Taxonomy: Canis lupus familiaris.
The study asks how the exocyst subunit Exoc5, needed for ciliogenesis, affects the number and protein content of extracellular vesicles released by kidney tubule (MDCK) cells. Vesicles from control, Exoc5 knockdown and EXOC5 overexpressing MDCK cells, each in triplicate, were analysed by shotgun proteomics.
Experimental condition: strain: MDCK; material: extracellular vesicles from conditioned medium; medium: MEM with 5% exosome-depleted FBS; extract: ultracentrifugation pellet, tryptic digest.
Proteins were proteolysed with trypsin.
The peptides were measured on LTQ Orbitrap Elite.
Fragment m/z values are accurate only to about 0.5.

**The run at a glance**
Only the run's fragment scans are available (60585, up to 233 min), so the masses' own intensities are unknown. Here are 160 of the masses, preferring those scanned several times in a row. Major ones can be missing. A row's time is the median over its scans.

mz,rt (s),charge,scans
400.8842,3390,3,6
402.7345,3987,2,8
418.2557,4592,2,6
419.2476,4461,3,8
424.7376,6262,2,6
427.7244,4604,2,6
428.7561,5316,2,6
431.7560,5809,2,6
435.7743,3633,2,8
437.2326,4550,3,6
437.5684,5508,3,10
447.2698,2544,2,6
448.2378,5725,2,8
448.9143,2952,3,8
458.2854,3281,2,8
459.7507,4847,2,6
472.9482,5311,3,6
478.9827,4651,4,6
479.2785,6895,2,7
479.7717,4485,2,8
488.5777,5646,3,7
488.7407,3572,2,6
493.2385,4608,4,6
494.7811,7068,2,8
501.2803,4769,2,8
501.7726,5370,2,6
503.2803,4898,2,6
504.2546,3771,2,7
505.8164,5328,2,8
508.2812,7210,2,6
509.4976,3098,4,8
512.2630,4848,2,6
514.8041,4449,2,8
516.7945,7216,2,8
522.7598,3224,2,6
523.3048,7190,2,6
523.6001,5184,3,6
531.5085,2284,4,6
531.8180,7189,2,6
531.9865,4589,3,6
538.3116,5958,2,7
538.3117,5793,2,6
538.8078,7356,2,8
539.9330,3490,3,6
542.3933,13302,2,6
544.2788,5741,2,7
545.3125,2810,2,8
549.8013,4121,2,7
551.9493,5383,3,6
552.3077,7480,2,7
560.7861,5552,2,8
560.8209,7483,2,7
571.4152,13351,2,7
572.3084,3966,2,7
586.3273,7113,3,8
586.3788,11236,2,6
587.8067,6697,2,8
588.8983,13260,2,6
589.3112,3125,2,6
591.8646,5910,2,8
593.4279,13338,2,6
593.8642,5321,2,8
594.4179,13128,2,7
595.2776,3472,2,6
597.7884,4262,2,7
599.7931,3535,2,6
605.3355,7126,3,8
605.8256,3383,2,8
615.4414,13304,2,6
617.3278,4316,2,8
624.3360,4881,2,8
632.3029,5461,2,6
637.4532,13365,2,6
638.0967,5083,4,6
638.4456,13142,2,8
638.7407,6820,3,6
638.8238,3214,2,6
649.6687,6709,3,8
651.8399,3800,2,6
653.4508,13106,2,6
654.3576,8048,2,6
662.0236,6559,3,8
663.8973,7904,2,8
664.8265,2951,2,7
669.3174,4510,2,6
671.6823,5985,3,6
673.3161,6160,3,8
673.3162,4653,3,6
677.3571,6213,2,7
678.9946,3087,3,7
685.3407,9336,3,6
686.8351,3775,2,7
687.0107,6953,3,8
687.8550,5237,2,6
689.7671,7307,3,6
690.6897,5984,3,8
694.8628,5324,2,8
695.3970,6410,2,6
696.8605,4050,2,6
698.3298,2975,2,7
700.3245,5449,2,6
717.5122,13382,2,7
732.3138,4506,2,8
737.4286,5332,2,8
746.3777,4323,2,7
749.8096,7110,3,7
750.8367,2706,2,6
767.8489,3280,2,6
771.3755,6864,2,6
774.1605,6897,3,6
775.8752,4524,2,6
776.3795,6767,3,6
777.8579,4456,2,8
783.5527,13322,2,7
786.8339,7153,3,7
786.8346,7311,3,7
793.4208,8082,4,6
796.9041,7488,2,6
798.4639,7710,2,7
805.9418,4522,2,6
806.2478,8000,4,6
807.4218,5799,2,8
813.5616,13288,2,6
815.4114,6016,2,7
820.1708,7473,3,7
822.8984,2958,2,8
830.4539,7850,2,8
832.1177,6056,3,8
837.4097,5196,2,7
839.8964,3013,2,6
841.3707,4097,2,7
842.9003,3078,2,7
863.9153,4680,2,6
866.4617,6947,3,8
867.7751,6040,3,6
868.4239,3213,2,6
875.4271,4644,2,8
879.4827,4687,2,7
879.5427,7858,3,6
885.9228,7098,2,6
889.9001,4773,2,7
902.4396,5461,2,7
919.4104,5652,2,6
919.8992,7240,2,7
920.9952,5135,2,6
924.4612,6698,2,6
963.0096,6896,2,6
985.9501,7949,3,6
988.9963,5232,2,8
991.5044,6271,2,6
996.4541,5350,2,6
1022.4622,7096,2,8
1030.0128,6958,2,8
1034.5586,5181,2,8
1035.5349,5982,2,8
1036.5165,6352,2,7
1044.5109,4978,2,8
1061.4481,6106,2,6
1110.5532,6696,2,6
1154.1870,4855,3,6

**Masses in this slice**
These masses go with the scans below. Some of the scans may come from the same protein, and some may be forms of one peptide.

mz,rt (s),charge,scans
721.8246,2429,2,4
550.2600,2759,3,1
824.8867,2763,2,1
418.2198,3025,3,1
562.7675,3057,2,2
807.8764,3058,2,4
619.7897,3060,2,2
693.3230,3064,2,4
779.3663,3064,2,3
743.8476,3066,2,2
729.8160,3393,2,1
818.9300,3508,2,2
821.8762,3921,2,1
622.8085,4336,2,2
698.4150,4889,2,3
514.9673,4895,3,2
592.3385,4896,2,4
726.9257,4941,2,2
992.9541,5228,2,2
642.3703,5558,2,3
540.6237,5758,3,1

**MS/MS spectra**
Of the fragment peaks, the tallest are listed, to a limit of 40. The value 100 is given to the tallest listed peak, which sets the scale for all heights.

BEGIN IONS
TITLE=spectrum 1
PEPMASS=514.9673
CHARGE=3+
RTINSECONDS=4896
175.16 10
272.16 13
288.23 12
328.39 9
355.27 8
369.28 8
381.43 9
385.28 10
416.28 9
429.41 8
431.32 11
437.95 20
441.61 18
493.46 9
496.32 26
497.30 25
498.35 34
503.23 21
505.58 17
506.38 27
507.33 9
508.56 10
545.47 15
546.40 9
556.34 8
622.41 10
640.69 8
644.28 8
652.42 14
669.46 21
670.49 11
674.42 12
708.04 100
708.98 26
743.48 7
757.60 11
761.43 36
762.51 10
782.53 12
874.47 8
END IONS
Proposed peptide: KGDAIALLSEEKIR
Probability: 99%
What each peak is:
y1 175.16
y2 288.23
y6²⁺ 381.43
y3 416.28
y7²⁺ 437.95
y4 545.47
b6 556.34
b7 669.46
b7 isotope 670.49
y5 674.42
y13²⁺ 708.04
y6-H2O 743.48
y6 761.43
y6 isotope 762.51
b8 782.53
y7 874.47

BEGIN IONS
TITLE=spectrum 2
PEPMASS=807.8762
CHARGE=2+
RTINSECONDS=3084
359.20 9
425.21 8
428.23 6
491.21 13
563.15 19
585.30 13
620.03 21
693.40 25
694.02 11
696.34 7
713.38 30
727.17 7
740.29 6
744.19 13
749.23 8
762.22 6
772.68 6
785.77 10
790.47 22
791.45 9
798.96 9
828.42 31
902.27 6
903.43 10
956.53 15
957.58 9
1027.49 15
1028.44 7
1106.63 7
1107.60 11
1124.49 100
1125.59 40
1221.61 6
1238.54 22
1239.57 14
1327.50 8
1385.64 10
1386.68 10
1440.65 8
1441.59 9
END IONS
Proposed peptide: (cam)-ATFNPAQDQC(cam)HIR
Probability: 75%
What each peak is:
b3-H2O 359.20
y3 425.21
b4 491.21
y4 585.30
y10²⁺ 620.03
y11²⁺ 693.40
y5-NH3 696.34
y5 713.38
y12²⁺ 744.19
p-H2O²⁺ 798.96
y6 828.42
b8 902.27
y7 956.53
y7 isotope 957.58
y8 1027.49
y8 isotope 1028.44
y9-H2O 1106.63
y9-NH3 1107.60
y9 1124.49
y9 isotope 1125.59
y10-NH3 1221.61
y10 1238.54
y10 isotope 1239.57
b11 1327.50
y11 1385.64
y11 isotope 1386.68
b12 1440.65
b12 isotope 1441.59

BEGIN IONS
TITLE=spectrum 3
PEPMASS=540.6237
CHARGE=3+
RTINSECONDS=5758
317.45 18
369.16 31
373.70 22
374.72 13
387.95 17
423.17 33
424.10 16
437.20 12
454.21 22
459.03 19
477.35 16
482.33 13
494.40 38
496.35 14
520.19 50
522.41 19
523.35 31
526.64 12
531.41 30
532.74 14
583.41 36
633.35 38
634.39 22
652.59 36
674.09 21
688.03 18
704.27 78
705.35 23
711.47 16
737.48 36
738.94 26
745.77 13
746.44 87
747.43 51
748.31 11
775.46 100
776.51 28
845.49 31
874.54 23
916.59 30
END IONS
Proposed peptide: RDTFIAAVYEHAVK
Probability: 99%
What each peak is:
b5²⁺ or y3 317.45
y6²⁺ 373.70
y7²⁺ 423.17
y4 454.21
y8²⁺ or b12³⁺ 459.03
y9²⁺ 494.40
b4 520.19
y5 583.41
b5 633.35
b11²⁺ 652.59
b12²⁺ 688.03
b6 704.27
b6 isotope 705.35
b13²⁺ 737.48
y6 746.44
y6 isotope 747.43
b7 775.46
b7 isotope 776.51
y7 845.49
b8 874.54
y8 916.59

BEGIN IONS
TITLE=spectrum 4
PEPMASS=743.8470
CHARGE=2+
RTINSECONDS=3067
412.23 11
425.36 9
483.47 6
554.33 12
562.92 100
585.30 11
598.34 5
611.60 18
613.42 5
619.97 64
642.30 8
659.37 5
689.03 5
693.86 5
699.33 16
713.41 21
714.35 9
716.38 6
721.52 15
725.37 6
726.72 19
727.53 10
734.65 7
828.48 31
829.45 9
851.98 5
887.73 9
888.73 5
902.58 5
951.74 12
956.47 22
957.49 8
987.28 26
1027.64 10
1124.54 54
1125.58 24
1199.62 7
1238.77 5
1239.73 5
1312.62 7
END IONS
Proposed peptide: TFNPAQDQC(cam)HIR
Probability: 99%
What each peak is:
y3 425.36
y9²⁺ 562.92
y4 585.30
y10²⁺ 619.97
b6-NH3 642.30
b6 659.37
y5 713.41
y5 isotope 714.35
y6 828.48
y6 isotope 829.45
b8 902.58
y7 956.47
y7 isotope 957.49
y8 1027.64
y9 1124.54
y9 isotope 1125.58
b10 1199.62
b11 1312.62

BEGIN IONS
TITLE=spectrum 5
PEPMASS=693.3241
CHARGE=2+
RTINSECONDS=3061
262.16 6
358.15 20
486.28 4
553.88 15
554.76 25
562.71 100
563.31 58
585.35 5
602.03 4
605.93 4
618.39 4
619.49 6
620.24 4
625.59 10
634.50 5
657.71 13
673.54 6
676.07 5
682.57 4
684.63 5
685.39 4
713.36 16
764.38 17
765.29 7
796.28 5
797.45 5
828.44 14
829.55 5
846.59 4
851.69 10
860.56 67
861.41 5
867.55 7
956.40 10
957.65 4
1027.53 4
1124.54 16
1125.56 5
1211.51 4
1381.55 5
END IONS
Relative to scan 4, this peptide measures about 101.05 Da lighter. Shared peaks include scan 4's y4, y5, y6, y7, y8, y9 and y9²⁺. Moved by the same mass: scan 4's b11 to 1211.51 (b10 here).
Proposed peptide: FNPAQDQC(cam)HIR
Probability: 99%
What each peak is:
b2 262.16
y9-H2O²⁺ 553.88
y9²⁺ 562.71
y4 585.35
y5 713.36
y6 828.44
y6 isotope 829.55
y7 956.40
y8 1027.53
y9 1124.54
y9 isotope 1125.56
b10 1211.51

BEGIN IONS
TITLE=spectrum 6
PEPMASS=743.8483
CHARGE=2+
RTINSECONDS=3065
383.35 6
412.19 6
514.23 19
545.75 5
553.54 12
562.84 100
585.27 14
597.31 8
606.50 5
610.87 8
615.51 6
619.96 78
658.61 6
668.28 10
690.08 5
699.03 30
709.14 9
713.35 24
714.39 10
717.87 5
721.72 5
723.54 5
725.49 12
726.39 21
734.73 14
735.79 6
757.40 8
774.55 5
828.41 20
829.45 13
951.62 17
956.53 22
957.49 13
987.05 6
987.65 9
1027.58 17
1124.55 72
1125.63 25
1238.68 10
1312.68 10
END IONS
Same precursor as scan 4 and at about the same time. Recurring here: that scan's y4, y5, y6, y7, y8, y9, y9²⁺ and y10²⁺.
Proposed peptide: TFNPAQDQC(cam)HIR
Probability: 99%
What each peak is:
b5-NH3 or y8²⁺ 514.23
y9²⁺ 562.84
y4 585.27
y10-H2O²⁺ 610.87
y10²⁺ 619.96
y5 713.35
y5 isotope 714.39
p-H2O²⁺ 734.73
b7-NH3 757.40
b7 774.55
y6 828.41
y6 isotope 829.45
y7 956.53
y7 isotope 957.49
y8 1027.58
y9 1124.55
y9 isotope 1125.63
y10 1238.68
b11 1312.68

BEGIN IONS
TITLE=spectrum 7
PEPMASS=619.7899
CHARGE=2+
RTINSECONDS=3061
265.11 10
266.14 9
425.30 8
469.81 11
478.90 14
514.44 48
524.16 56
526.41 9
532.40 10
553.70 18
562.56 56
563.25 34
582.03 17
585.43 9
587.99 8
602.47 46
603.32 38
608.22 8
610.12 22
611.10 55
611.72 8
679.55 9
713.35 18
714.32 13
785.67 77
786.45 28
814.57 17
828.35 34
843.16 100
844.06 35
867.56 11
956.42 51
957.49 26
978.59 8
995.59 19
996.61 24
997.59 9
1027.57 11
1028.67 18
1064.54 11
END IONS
Relative to scan 5, the neutral mass is about 147.07 Da lighter. Shared peaks include scan 5's y4, y5, y6, y7, y8 and y9²⁺. Shifted by that mass: that scan's b10 to 1064.54 (b9 here).
Proposed peptide: NPAQDQC(cam)HIR
Probability: 99%
What each peak is:
b3-H2O 265.11
y3 425.30
y7²⁺ 478.90
y8²⁺ 514.44
b5 526.41
y9²⁺ 562.56
y4 585.43
p-H2O²⁺ 611.10
y5 713.35
y6 828.35
y7 956.42
y7 isotope 957.49
y8 1027.57
b9 1064.54

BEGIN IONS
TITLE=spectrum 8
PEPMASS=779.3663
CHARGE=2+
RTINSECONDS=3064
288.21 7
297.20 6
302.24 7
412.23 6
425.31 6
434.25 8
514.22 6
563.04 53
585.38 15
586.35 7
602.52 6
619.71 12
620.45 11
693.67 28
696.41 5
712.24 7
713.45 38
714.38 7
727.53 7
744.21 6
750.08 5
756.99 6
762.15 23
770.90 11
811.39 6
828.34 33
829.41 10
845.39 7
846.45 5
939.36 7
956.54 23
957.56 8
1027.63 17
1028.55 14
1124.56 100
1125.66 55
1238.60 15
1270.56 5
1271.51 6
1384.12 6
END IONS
Compared with scan 6, the neutral mass is about 71.04 Da heavier. Recurring here: scan 6's y5, y6, y7, y8, y9, y9²⁺, y10 and y10²⁺. Shifted by that mass: that scan's b7 to 845.39 (b8 here).
Proposed peptide: ATFNPAQDQC(cam)HIR
Probability: 99%
What each peak is:
y2 288.21
b3-H2O 302.24
y3 425.31
b4 434.25
b5-NH3 514.22
y9²⁺ 563.04
y4 585.38
y4 isotope 586.35
b6 602.52
y10²⁺ 619.71
y11²⁺ 693.67
y5-NH3 696.41
b7-H2O 712.24
y5 713.45
y5 isotope 714.38
y6-NH3 811.39
y6 828.34
y6 isotope 829.41
b8 845.39
b8 isotope 846.45
y7-NH3 939.36
y7 956.54
y7 isotope 957.56
y8 1027.63
y8 isotope 1028.55
y9 1124.56
y9 isotope 1125.66
y10 1238.60
b11 1270.56

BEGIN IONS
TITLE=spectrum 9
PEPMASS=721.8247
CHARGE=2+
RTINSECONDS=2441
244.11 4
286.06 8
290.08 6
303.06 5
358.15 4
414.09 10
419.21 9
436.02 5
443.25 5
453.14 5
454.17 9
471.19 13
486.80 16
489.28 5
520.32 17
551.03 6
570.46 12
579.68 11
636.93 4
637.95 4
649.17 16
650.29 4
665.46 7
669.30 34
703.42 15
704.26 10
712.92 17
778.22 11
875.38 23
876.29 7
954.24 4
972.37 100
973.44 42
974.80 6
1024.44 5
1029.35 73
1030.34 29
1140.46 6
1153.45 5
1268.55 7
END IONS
Proposed peptide: LGDQGPPEETEDR
Probability: 99%
What each peak is:
b3 286.06
y2 290.08
b4 414.09
y3 419.21
a5 443.25
b5-H2O 453.14
b5-NH3 454.17
b5 471.19
y8²⁺ 486.80
y4 520.32
b6-NH3 551.03
y10-H2O²⁺ 570.46
y10²⁺ 579.68
y11²⁺ 636.93
y5 649.17
y5 isotope 650.29
p-H2O²⁺ 712.92
y6 778.22
y7 875.38
y7 isotope 876.29
y8-H2O 954.24
y8 972.37
y8 isotope 973.44
b10 1024.44
y9 1029.35
y9 isotope 1030.34
y10-NH3 1140.46
b11 1153.45
b12 1268.55

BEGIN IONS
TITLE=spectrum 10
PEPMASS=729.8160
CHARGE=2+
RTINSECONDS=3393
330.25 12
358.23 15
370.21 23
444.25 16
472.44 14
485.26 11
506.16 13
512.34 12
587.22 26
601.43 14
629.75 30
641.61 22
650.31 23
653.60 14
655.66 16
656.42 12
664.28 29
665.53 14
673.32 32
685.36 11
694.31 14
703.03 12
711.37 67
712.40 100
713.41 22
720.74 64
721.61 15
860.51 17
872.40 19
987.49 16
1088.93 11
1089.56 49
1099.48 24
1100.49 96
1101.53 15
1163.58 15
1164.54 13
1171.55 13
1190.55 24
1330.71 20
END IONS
Proposed peptide: KDDLDEEEDTHL
Probability: 99%
What each peak is:
y3 370.21
a4 444.25
b4 472.44
y4 485.26
b5 587.22
b11²⁺ 664.28
p-H2O²⁺ 720.74
y7 872.40
y8 987.49
b9 1089.56
y9 1100.49
y9 isotope 1101.53
b10 1190.55
y11 1330.71

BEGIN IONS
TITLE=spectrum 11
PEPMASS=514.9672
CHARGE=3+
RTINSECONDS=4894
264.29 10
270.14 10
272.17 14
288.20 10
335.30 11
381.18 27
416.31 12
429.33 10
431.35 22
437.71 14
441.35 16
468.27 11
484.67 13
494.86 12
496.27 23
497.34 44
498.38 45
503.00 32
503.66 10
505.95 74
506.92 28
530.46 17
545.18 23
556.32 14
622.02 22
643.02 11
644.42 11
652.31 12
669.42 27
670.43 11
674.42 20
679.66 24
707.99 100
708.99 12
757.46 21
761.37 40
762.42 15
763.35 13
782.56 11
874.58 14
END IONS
Same precursor as scan 1 and at about the same time. Shared peaks include that scan's y2, y3, y5, y6, y6²⁺, y7, y7²⁺ and y13²⁺.
Proposed peptide: KGDAIALLSEEKIR
Probability: 99%
What each peak is:
y2 288.20
b7²⁺ 335.30
y6²⁺ 381.18
y3 416.31
y7²⁺ 437.71
b5-NH3 468.27
b6 556.32
y11²⁺ 622.02
b7 669.42
b7 isotope 670.43
y5 674.42
y12²⁺ 679.66
y13²⁺ 707.99
y6 761.37
y6 isotope 762.42
b8 782.56
y7 874.58

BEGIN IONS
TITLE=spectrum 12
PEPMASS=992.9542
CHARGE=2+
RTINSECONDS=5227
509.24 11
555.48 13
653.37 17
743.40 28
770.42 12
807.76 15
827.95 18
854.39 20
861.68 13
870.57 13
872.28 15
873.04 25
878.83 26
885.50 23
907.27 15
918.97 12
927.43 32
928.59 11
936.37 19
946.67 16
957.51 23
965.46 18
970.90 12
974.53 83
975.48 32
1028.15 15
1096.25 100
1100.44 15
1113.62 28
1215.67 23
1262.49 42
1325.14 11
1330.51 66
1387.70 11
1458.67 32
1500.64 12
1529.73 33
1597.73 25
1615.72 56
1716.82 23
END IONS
Compared with scan 10, the neutral mass is about 526.28 Da heavier. Recurring here: scan 10's y9 and y11. Shifted by that mass: scan 10's b5 to 1113.62 (b10 here), b9 to 1615.72 (b14 here), b10 to 1716.82 (b15 here).
Proposed peptide: LDNLAKDDLDEEEDTHL
Probability: 99%
What each peak is:
b5-H2O 509.24
y6 743.40
b7 770.42
y7-H2O 854.39
b8 885.50
b16²⁺ or y16-H2O²⁺ 927.43
y9 1100.44
b10 1113.62
y10 1215.67
y11 1330.51
y12 1458.67
b13 1500.64
y13 1529.73
b14-H2O 1597.73
b14 1615.72
b15 1716.82

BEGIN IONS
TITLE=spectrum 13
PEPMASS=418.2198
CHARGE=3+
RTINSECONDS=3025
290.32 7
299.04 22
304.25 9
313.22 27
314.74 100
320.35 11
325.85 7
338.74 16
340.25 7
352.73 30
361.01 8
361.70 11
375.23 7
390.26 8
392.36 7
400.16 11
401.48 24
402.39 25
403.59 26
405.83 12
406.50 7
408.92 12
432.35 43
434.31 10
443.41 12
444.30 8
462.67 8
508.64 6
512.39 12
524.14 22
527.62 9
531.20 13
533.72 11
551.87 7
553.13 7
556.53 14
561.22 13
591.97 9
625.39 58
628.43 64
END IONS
Proposed peptide: RFGYTPVQER
Probability: 99%
What each peak is:
y2 or b2 304.25
b5²⁺ 313.22
y5²⁺ 314.74
b6-H2O²⁺ 352.73
b6²⁺ 361.70
y3 432.35
b4 524.14
b5 625.39
y5 628.43

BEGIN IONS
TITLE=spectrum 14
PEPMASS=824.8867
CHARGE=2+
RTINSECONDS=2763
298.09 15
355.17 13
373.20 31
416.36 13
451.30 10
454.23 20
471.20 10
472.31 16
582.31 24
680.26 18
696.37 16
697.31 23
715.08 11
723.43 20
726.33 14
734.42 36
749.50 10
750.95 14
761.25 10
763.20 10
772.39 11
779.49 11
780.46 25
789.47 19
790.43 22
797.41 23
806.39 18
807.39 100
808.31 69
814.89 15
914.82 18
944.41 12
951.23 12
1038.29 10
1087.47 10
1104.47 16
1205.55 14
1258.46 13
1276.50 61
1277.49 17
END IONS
Proposed peptide: WQETC(cam)GDATKVPEK
Probability: 90%
What each peak is:
b2-NH3 298.09
y3-H2O 355.17
y3 373.20
y4-H2O 454.23
y4 472.31
y5-H2O 582.31
y7 772.39
y9 944.41
y10-NH3 1087.47
y10 1104.47
y11 1205.55
b11-H2O 1258.46
b11 1276.50
b11 isotope 1277.49

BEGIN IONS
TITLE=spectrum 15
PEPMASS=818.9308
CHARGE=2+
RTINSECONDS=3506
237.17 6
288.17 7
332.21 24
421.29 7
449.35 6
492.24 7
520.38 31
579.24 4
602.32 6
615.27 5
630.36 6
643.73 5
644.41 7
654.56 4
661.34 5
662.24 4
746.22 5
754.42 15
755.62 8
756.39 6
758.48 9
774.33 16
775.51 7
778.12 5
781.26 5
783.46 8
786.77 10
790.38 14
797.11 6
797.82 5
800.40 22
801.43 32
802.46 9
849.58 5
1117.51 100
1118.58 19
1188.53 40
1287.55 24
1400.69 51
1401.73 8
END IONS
Proposed peptide: HVLVAPGNAGTAC(cam)LEK
Probability: 90%
What each peak is:
b2 237.17
b3-H2O 332.21
a4 421.29
b4 449.35
a5 492.24
b5 520.38
y5-H2O 602.32
y13²⁺ 644.41
y11 1117.51
y11 isotope 1118.58
y12 1188.53
y13 1287.55
y14 1400.69
y14 isotope 1401.73

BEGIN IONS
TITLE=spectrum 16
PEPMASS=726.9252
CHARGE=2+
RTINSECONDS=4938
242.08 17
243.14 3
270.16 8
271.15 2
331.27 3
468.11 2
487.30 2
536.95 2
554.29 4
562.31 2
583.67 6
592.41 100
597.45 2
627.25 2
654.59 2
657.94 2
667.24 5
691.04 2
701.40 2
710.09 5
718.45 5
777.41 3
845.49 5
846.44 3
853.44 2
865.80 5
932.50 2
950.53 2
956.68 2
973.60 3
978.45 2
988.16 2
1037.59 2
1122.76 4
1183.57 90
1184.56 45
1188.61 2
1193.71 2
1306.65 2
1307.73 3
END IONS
Proposed peptide: (cam)-LVPIQDTQAVAIK
Probability: 70%
What each peak is:
a2 or y2-H2O 242.08
b2 270.16
y3 331.27
y11²⁺ 592.41
y8 845.49
y8 isotope 846.44
y9 973.60
b10 1122.76
y11 1183.57
y11 isotope 1184.56
b11 1193.71

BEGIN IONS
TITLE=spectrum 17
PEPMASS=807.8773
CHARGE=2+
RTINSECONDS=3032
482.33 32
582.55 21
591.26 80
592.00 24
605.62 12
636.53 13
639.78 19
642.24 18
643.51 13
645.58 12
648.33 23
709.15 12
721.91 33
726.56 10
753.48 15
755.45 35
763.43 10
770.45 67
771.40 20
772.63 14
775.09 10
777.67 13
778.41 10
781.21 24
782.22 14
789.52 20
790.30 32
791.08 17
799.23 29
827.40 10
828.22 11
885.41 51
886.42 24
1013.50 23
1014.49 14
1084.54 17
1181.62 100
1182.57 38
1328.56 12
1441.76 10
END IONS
Against scan 8, the neutral mass is about 57.02 Da heavier. Shifted by that mass: that scan's y3 to 482.33, y4 to 642.24, y5 to 770.45, y6 to 885.41, y7 to 1013.50.
Proposed peptide: ATFNPAQDQC(cam)H(cam)IR
Probability: 70%
What each peak is:
y3 482.33
y9²⁺ 591.26
y4 642.24
y10²⁺ 648.33
y11²⁺ 721.91
y5-NH3 753.48
y12-H2O²⁺ 763.43
y5 770.45
y5 isotope 771.40
p-H2O²⁺ 799.23
b8-H2O 827.40
y6 885.41
y6 isotope 886.42
y7 1013.50
y7 isotope 1014.49
y8 1084.54
y9 1181.62
y9 isotope 1182.57

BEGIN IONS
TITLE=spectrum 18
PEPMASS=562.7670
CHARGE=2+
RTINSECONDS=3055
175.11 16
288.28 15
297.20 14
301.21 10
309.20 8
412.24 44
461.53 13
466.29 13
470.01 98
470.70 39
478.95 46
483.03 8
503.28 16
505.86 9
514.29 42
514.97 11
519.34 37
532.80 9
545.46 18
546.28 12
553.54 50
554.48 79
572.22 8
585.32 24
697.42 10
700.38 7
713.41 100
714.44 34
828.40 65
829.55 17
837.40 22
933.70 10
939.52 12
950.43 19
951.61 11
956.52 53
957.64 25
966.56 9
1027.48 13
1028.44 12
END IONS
Compared with scan 7, this peptide measures about 114.05 Da lighter. Shared peaks include scan 7's y4, y5, y6, y7, y7²⁺, y8 and y8²⁺. Moved by the same mass: scan 7's b5 to 412.24 (b4 here), b9 to 950.43 (b8 here).
Proposed peptide: PAQDQC(cam)HIR
Probability: 99%
What each peak is:
y1 175.11
y2 288.28
b3 297.20
b4 412.24
y7²⁺ 478.95
y8²⁺ 514.29
p-H2O²⁺ 553.54
y4 585.32
b6 700.38
y5 713.41
y5 isotope 714.44
y6 828.40
y6 isotope 829.55
b7 837.40
y7-NH3 939.52
b8 950.43
b8 isotope 951.61
y7 956.52
y7 isotope 957.64
y8 1027.48

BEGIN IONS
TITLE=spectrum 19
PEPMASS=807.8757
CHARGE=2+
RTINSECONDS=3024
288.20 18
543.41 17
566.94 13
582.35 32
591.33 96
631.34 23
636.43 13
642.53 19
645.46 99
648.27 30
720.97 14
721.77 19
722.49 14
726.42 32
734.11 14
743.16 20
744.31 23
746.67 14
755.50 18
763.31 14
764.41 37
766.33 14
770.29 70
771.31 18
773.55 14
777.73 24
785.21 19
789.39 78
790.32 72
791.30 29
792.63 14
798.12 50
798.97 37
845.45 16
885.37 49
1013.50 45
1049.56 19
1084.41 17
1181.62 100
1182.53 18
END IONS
Compared with scan 8, the neutral mass is about 57.02 Da heavier. Recurring here: that scan's b8 and y2. Moved by the same mass: that scan's y4 to 642.53, y5 to 770.29, y6 to 885.37, y7 to 1013.50, y8 to 1084.41.
Proposed peptide: ATFNPAQDQC(cam)H(cam)IR
Probability: 90%
What each peak is:
y2 288.20
y9²⁺ 591.33
y4 642.53
y10²⁺ 648.27
b12²⁺ 720.97
y11²⁺ 721.77
y5 770.29
y5 isotope 771.31
b8 845.45
y6 885.37
y7 1013.50
y8 1084.41
y9 1181.62
y9 isotope 1182.53

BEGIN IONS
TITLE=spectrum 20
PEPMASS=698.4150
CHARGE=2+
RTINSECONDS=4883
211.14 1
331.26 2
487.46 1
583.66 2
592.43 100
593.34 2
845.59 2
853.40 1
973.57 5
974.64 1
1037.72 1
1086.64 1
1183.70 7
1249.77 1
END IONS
Proposed peptide: LVPIQDTQAVAIK
Probability: 99%
What each peak is:
y3 331.26
y11-H2O²⁺ 583.66
y11²⁺ 592.43
y9 973.57
y9 isotope 974.64
y10 1086.64
y11 1183.70
b12 1249.77

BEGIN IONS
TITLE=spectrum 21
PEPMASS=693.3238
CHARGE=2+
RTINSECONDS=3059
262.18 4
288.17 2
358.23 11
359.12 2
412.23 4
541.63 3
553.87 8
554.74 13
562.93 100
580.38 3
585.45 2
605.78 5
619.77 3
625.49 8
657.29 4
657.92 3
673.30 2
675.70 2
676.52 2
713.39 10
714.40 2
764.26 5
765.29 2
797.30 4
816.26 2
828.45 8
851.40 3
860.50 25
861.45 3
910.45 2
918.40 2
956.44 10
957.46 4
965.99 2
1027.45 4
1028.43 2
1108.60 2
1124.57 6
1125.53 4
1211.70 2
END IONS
The same precursor as scan 5 and at about the same time. Shared peaks include that scan's b10, y4, y5, y6, y7, y8, y9 and y9²⁺.
Proposed peptide: FNPAQDQC(cam)HIR
Probability: 99%
What each peak is:
b2 262.18
y2 288.17
b4-H2O 412.23
y9-H2O²⁺ 553.87
y9²⁺ 562.93
y4 585.45
y10²⁺ 619.77
b6 673.30
y5 713.39
y5 isotope 714.40
y6 828.45
y7 956.44
y7 isotope 957.46
y8 1027.45
y8 isotope 1028.43
y9 1124.57
y9 isotope 1125.53
b10 1211.70

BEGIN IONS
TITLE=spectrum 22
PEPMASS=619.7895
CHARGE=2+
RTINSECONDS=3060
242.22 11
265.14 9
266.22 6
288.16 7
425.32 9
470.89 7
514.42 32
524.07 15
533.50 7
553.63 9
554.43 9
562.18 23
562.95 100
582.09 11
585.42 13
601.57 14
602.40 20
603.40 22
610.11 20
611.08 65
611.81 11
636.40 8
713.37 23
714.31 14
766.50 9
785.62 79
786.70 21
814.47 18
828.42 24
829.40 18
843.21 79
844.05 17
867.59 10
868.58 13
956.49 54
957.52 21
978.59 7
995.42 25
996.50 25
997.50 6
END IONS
Same precursor as scan 7 and at about the same time. Shared peaks include that scan's y3, y4, y5, y6, y7, y8²⁺ and y9²⁺.
Proposed peptide: NPAQDQC(cam)HIR
Probability: 99%
What each peak is:
b3-H2O 265.14
y2 288.16
y3 425.32
y8²⁺ 514.42
y9²⁺ 562.95
y4 585.42
p-H2O²⁺ 611.08
b6-H2O 636.40
y5 713.37
b7 814.47
y6 828.42
y7 956.49
y7 isotope 957.52

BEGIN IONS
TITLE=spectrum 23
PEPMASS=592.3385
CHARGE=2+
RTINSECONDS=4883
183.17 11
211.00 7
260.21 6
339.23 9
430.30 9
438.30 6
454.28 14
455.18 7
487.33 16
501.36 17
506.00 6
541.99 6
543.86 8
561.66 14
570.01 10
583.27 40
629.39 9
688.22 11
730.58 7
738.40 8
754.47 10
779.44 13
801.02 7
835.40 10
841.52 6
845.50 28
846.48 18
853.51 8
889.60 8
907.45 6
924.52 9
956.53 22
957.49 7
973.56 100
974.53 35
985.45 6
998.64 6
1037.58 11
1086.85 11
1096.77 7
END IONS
Proposed peptide: PIQDTQAVAIK
Probability: 99%
What each peak is:
a2 183.17
y2 260.21
b3 339.23
y4 430.30
b4 454.28
y9²⁺ 487.33
y5 501.36
y10²⁺ 543.86
p-H2O²⁺ 583.27
y6 629.39
y7 730.58
b7 754.47
b8-H2O 835.40
y8 845.50
y8 isotope 846.48
b8 853.51
b9-NH3 907.45
b9 924.52
y9-NH3 956.53
y9-NH3 isotope 957.49
y9 973.56
y9 isotope 974.53
b10 1037.58

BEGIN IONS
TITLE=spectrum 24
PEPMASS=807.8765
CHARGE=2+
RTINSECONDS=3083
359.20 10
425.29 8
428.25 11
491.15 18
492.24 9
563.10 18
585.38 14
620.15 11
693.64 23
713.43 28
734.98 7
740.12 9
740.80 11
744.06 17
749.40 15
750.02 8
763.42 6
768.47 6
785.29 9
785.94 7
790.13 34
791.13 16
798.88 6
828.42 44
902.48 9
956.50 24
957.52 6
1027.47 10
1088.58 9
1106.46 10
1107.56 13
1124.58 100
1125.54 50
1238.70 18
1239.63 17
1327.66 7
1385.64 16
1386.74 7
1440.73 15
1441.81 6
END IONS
Compared with scan 8, the neutral mass is about 57.02 Da heavier. Shared peaks include that scan's y6, y7, y8, y9, y9²⁺, y10, y10²⁺ and y11²⁺. Shifted by that mass: scan 8's b4 to 491.15, b8 to 902.48, b11 to 1327.66.
Proposed peptide: (cam)-ATFNPAQDQC(cam)HIR
Probability: 90%
What each peak is:
b3-H2O 359.20
y3 425.29
b4 491.15
y9²⁺ 563.10
y4 585.38
y10²⁺ 620.15
y11²⁺ 693.64
y5 713.43
y12-H2O²⁺ 734.98
y12²⁺ 744.06
p-H2O²⁺ 798.88
y6 828.42
b8 902.48
y7 956.50
y7 isotope 957.52
y8 1027.47
y9-NH3 1107.56
y9 1124.58
y9 isotope 1125.54
y10 1238.70
y10 isotope 1239.63
b11 1327.66
y11 1385.64
y11 isotope 1386.74
b12 1440.73
b12 isotope 1441.81

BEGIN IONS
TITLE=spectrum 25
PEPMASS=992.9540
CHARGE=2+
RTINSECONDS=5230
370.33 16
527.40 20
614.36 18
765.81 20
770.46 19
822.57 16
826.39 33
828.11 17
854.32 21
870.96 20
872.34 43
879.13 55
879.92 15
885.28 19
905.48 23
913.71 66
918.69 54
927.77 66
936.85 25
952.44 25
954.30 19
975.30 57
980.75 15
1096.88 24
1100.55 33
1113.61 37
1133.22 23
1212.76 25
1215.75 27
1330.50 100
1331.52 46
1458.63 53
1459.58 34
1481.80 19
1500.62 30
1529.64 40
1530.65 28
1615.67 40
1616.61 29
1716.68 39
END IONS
The same precursor as scan 12 and at about the same time. Shared peaks include that scan's b10, b13, b14, b15, y9, y11, y12 and y13.
Proposed peptide: LDNLAKDDLDEEEDTHL
Probability: 99%
What each peak is:
y3 370.33
b5 527.40
y5 614.36
y13²⁺ 765.81
b7 770.46
y7-H2O 854.32
y7 872.34
y15²⁺ 879.13
b8 885.28
y16²⁺ 936.85
y9 1100.55
b10 1113.61
y11 1330.50
y11 isotope 1331.52
y12 1458.63
y12 isotope 1459.58
b13 1500.62
y13 1529.64
y13 isotope 1530.65
b14 1615.67
b14 isotope 1616.61
b15 1716.68

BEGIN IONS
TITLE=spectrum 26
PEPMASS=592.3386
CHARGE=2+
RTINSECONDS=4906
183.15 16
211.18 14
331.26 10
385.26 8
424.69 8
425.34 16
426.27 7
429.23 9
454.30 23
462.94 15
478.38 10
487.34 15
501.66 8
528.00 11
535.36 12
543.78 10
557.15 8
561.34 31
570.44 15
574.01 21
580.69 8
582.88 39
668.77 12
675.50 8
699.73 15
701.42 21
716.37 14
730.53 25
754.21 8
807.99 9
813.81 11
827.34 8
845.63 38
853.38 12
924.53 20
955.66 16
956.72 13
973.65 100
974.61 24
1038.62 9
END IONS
The same precursor as scan 23 and at about the same time. The peaks in common include scan 23's b4, b8, b9, y7, y8, y9, y9²⁺ and y10²⁺.
Proposed peptide: PIQDTQAVAIK
Probability: 99%
What each peak is:
a2 183.15
b2 211.18
y3 331.26
b4 454.30
y9-H2O²⁺ 478.38
y9²⁺ 487.34
y10²⁺ 543.78
p-H2O²⁺ 582.88
y7 730.53
y8 845.63
b8 853.38
b9 924.53
y9-H2O 955.66
y9 973.65
y9 isotope 974.61

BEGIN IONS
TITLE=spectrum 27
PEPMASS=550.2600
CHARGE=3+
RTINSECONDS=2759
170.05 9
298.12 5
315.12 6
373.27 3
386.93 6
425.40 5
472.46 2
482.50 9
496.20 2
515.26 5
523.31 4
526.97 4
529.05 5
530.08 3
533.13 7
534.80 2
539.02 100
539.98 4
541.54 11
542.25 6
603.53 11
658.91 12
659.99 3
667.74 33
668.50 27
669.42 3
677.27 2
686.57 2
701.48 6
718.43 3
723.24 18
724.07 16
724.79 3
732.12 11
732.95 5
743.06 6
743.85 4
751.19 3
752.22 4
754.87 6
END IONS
Proposed peptide: WQETC(cam)GDATKVPEK
Probability: 99%
What each peak is:
b2-NH3 298.12
b2 315.12
y3 373.27
y7²⁺ 386.93
y13-H2O³⁺ 482.50
y11²⁺ 603.53
y12-H2O²⁺ 658.91
y12²⁺ 667.74
y6 701.48
y13-H2O²⁺ or y13-NH3²⁺ 723.24
y13²⁺ 732.12

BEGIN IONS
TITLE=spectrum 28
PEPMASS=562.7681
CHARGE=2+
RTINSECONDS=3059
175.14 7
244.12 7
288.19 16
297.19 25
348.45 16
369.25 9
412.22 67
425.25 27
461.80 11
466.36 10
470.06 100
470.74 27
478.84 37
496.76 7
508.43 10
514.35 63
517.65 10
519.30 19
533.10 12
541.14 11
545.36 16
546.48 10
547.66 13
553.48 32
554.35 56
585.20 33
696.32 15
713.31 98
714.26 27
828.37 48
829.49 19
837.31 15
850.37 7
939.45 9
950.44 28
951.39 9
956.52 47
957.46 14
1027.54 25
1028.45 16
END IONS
The same precursor as scan 18 and at about the same time. Recurring here: that scan's y2, y4, y5, y6, y7, y7²⁺, y8 and y8²⁺.
Proposed peptide: PAQDQC(cam)HIR
Probability: 99%
What each peak is:
y1 175.14
y2 288.19
b3 297.19
b4 412.22
y3 425.25
y7²⁺ 478.84
y8²⁺ 514.35
p-H2O²⁺ 553.48
y4 585.20
y5-NH3 696.32
y5 713.31
y5 isotope 714.26
y6 828.37
y6 isotope 829.49
b7 837.31
y7-NH3 939.45
b8 950.44
b8 isotope 951.39
y7 956.52
y7 isotope 957.46
y8 1027.54
y8 isotope 1028.45

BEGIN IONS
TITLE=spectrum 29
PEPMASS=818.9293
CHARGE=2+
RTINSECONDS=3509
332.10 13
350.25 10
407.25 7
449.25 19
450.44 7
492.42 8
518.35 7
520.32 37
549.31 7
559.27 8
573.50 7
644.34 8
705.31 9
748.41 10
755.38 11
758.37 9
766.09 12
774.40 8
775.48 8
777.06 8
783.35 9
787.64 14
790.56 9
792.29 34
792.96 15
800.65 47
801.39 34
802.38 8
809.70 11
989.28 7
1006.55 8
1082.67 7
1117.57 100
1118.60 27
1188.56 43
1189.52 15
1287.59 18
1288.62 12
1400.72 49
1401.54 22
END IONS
The same precursor as scan 15 and at about the same time. Recurring here: that scan's b4, b5, y11, y12, y13, y13²⁺ and y14.
Proposed peptide: HVLVAPGNAGTAC(cam)LEK
Probability: 90%
What each peak is:
b3-H2O 332.10
b3 350.25
b4 449.25
b4 isotope 450.44
a5 492.42
b5 520.32
y4 549.31
y11²⁺ 559.27
y13²⁺ 644.34
p-H2O²⁺ 809.70
y11 1117.57
y11 isotope 1118.60
y12 1188.56
y12 isotope 1189.52
y13 1287.59
y13 isotope 1288.62
y14 1400.72
y14 isotope 1401.54

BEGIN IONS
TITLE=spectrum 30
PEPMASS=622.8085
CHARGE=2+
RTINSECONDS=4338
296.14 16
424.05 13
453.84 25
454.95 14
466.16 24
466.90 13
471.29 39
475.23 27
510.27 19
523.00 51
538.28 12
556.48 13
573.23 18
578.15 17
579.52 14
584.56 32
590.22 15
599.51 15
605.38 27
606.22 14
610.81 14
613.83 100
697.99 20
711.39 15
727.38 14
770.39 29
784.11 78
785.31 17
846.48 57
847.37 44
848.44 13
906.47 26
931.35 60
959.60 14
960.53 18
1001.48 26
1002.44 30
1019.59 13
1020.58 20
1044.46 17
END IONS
Proposed peptide: VTIFGHDC(cam)APK
Probability: 99%
What each peak is:
b3-H2O 296.14
y8²⁺ or b8²⁺ 466.16
y4 475.23
y9²⁺ 523.00
y5-NH3 or y10²⁺ 573.23
y5 590.22
p-H2O²⁺ 613.83
y6 727.38
b7 770.39
y8 931.35
b9 1001.48
y9 1044.46

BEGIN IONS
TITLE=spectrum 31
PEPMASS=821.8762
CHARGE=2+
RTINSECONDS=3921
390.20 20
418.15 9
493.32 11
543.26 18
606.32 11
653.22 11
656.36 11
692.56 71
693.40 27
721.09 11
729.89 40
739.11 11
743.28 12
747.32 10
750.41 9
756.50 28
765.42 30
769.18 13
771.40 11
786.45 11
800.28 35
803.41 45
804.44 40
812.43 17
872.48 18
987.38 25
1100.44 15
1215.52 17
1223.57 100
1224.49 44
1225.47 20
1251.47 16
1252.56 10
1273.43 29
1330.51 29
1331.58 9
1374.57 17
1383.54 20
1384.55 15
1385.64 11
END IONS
Compared with scan 10, the neutral mass is about 184.12 Da heavier. Shared peaks include scan 10's y8, y9 and y11. Moved by the same mass: that scan's b4 to 656.36 (b6 here), b5 to 771.40 (b7 here), b9 to 1273.43 (b11 here), b10 to 1374.57 (b12 here).
Proposed peptide: LAKDDLDEEEDTHL
Probability: 99%
What each peak is:
b5 543.26
b6 656.36
y12²⁺ 729.89
y6 743.28
b13²⁺ or y13-H2O²⁺ 756.50
y13²⁺ 765.42
b7 771.40
y8 987.38
y9 1100.44
y10 1215.52
b11 1273.43
y11 1330.51
y11 isotope 1331.58
b12 1374.57

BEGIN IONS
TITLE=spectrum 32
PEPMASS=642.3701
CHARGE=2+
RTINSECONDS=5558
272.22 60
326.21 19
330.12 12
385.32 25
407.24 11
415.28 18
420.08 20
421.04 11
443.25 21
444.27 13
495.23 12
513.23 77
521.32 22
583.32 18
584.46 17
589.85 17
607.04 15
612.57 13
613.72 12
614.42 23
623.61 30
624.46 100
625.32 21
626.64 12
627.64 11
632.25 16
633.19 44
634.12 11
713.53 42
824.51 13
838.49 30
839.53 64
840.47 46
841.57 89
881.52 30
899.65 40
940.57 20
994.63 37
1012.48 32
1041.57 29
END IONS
Proposed peptide: EITVQTNLLPR
Probability: 99%
What each peak is:
y2 272.22
b3-H2O 326.21
y3 385.32
a4 415.28
b4 443.25
y9²⁺ 521.32
y5 612.57
p-H2O²⁺ 633.19
y6 713.53
y7-NH3 824.51
y7 841.57
b8-H2O 881.52
b8 899.65
y8 940.57
b9-H2O 994.63
b9 1012.48
y9 1041.57

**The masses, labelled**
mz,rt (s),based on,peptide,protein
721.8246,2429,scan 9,LGDQGPPEETEDR,PODXL
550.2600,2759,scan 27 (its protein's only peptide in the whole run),WQETC(cam)GDATKVPEK,BAIAP2L1 (rests on one peptide)
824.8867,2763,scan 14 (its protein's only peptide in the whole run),WQETC(cam)GDATKVPEK,BAIAP2L1 (rests on one peptide)
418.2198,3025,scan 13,RFGYTPVQER,VNN1
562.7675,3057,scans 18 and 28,PAQDQC(cam)HIR,PODXL
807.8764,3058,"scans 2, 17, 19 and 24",(cam)-ATFNPAQDQC(cam)HIR,PODXL
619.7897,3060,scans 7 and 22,NPAQDQC(cam)HIR,PODXL
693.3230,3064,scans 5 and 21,FNPAQDQC(cam)HIR,PODXL
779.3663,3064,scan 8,ATFNPAQDQC(cam)HIR,PODXL
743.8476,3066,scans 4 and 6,TFNPAQDQC(cam)HIR,PODXL
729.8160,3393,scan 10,KDDLDEEEDTHL,PODXL
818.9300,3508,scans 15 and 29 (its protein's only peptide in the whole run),HVLVAPGNAGTAC(cam)LEK,Trifunctional purine biosynthetic protein adenosine-3 (A0A8C0MJZ0) (rests on one peptide)
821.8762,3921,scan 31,LAKDDLDEEEDTHL,PODXL
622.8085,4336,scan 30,VTIFGHDC(cam)APK,SH3 domain-binding protein 4 (A0A8C0SU81)
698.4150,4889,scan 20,LVPIQDTQAVAIK,PODXL
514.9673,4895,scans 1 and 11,KGDAIALLSEEKIR,SH3 domain-binding protein 4 (A0A8C0SU81)
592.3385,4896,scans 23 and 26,PIQDTQAVAIK,PODXL
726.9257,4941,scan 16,(cam)-LVPIQDTQAVAIK (uncertain),"PODXL, if the peptide is right"
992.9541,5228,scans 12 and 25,LDNLAKDDLDEEEDTHL,PODXL
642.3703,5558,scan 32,EITVQTNLLPR,PODXL
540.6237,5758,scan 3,RDTFIAAVYEHAVK,VNN1

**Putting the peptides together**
- Scans 1, 11 and 30: 2 peptides of SH3 domain-binding protein 4 (A0A8C0SU81). These scans cover residues 491-501 and 678-691 of its 962 residues.
- Scans 3 and 13: 2 peptides of Pantetheinase (VNN1, Q9TSX8). These scans cover residues 23-36 and 115-124 of its 514 residues.
- Scans 4, 5, 6, 7, 8, 9, 10, 12, 18, 19, 20, 21, 22, 23, 24, 25, 26, 28, 31 and 32: 12 peptides of Podocalyxin (PODXL, Q52S86). These scans cover residues 399-435, 458-470 and 555-571 of its 571 residues. Scans 2, 16 and 17 may belong here too.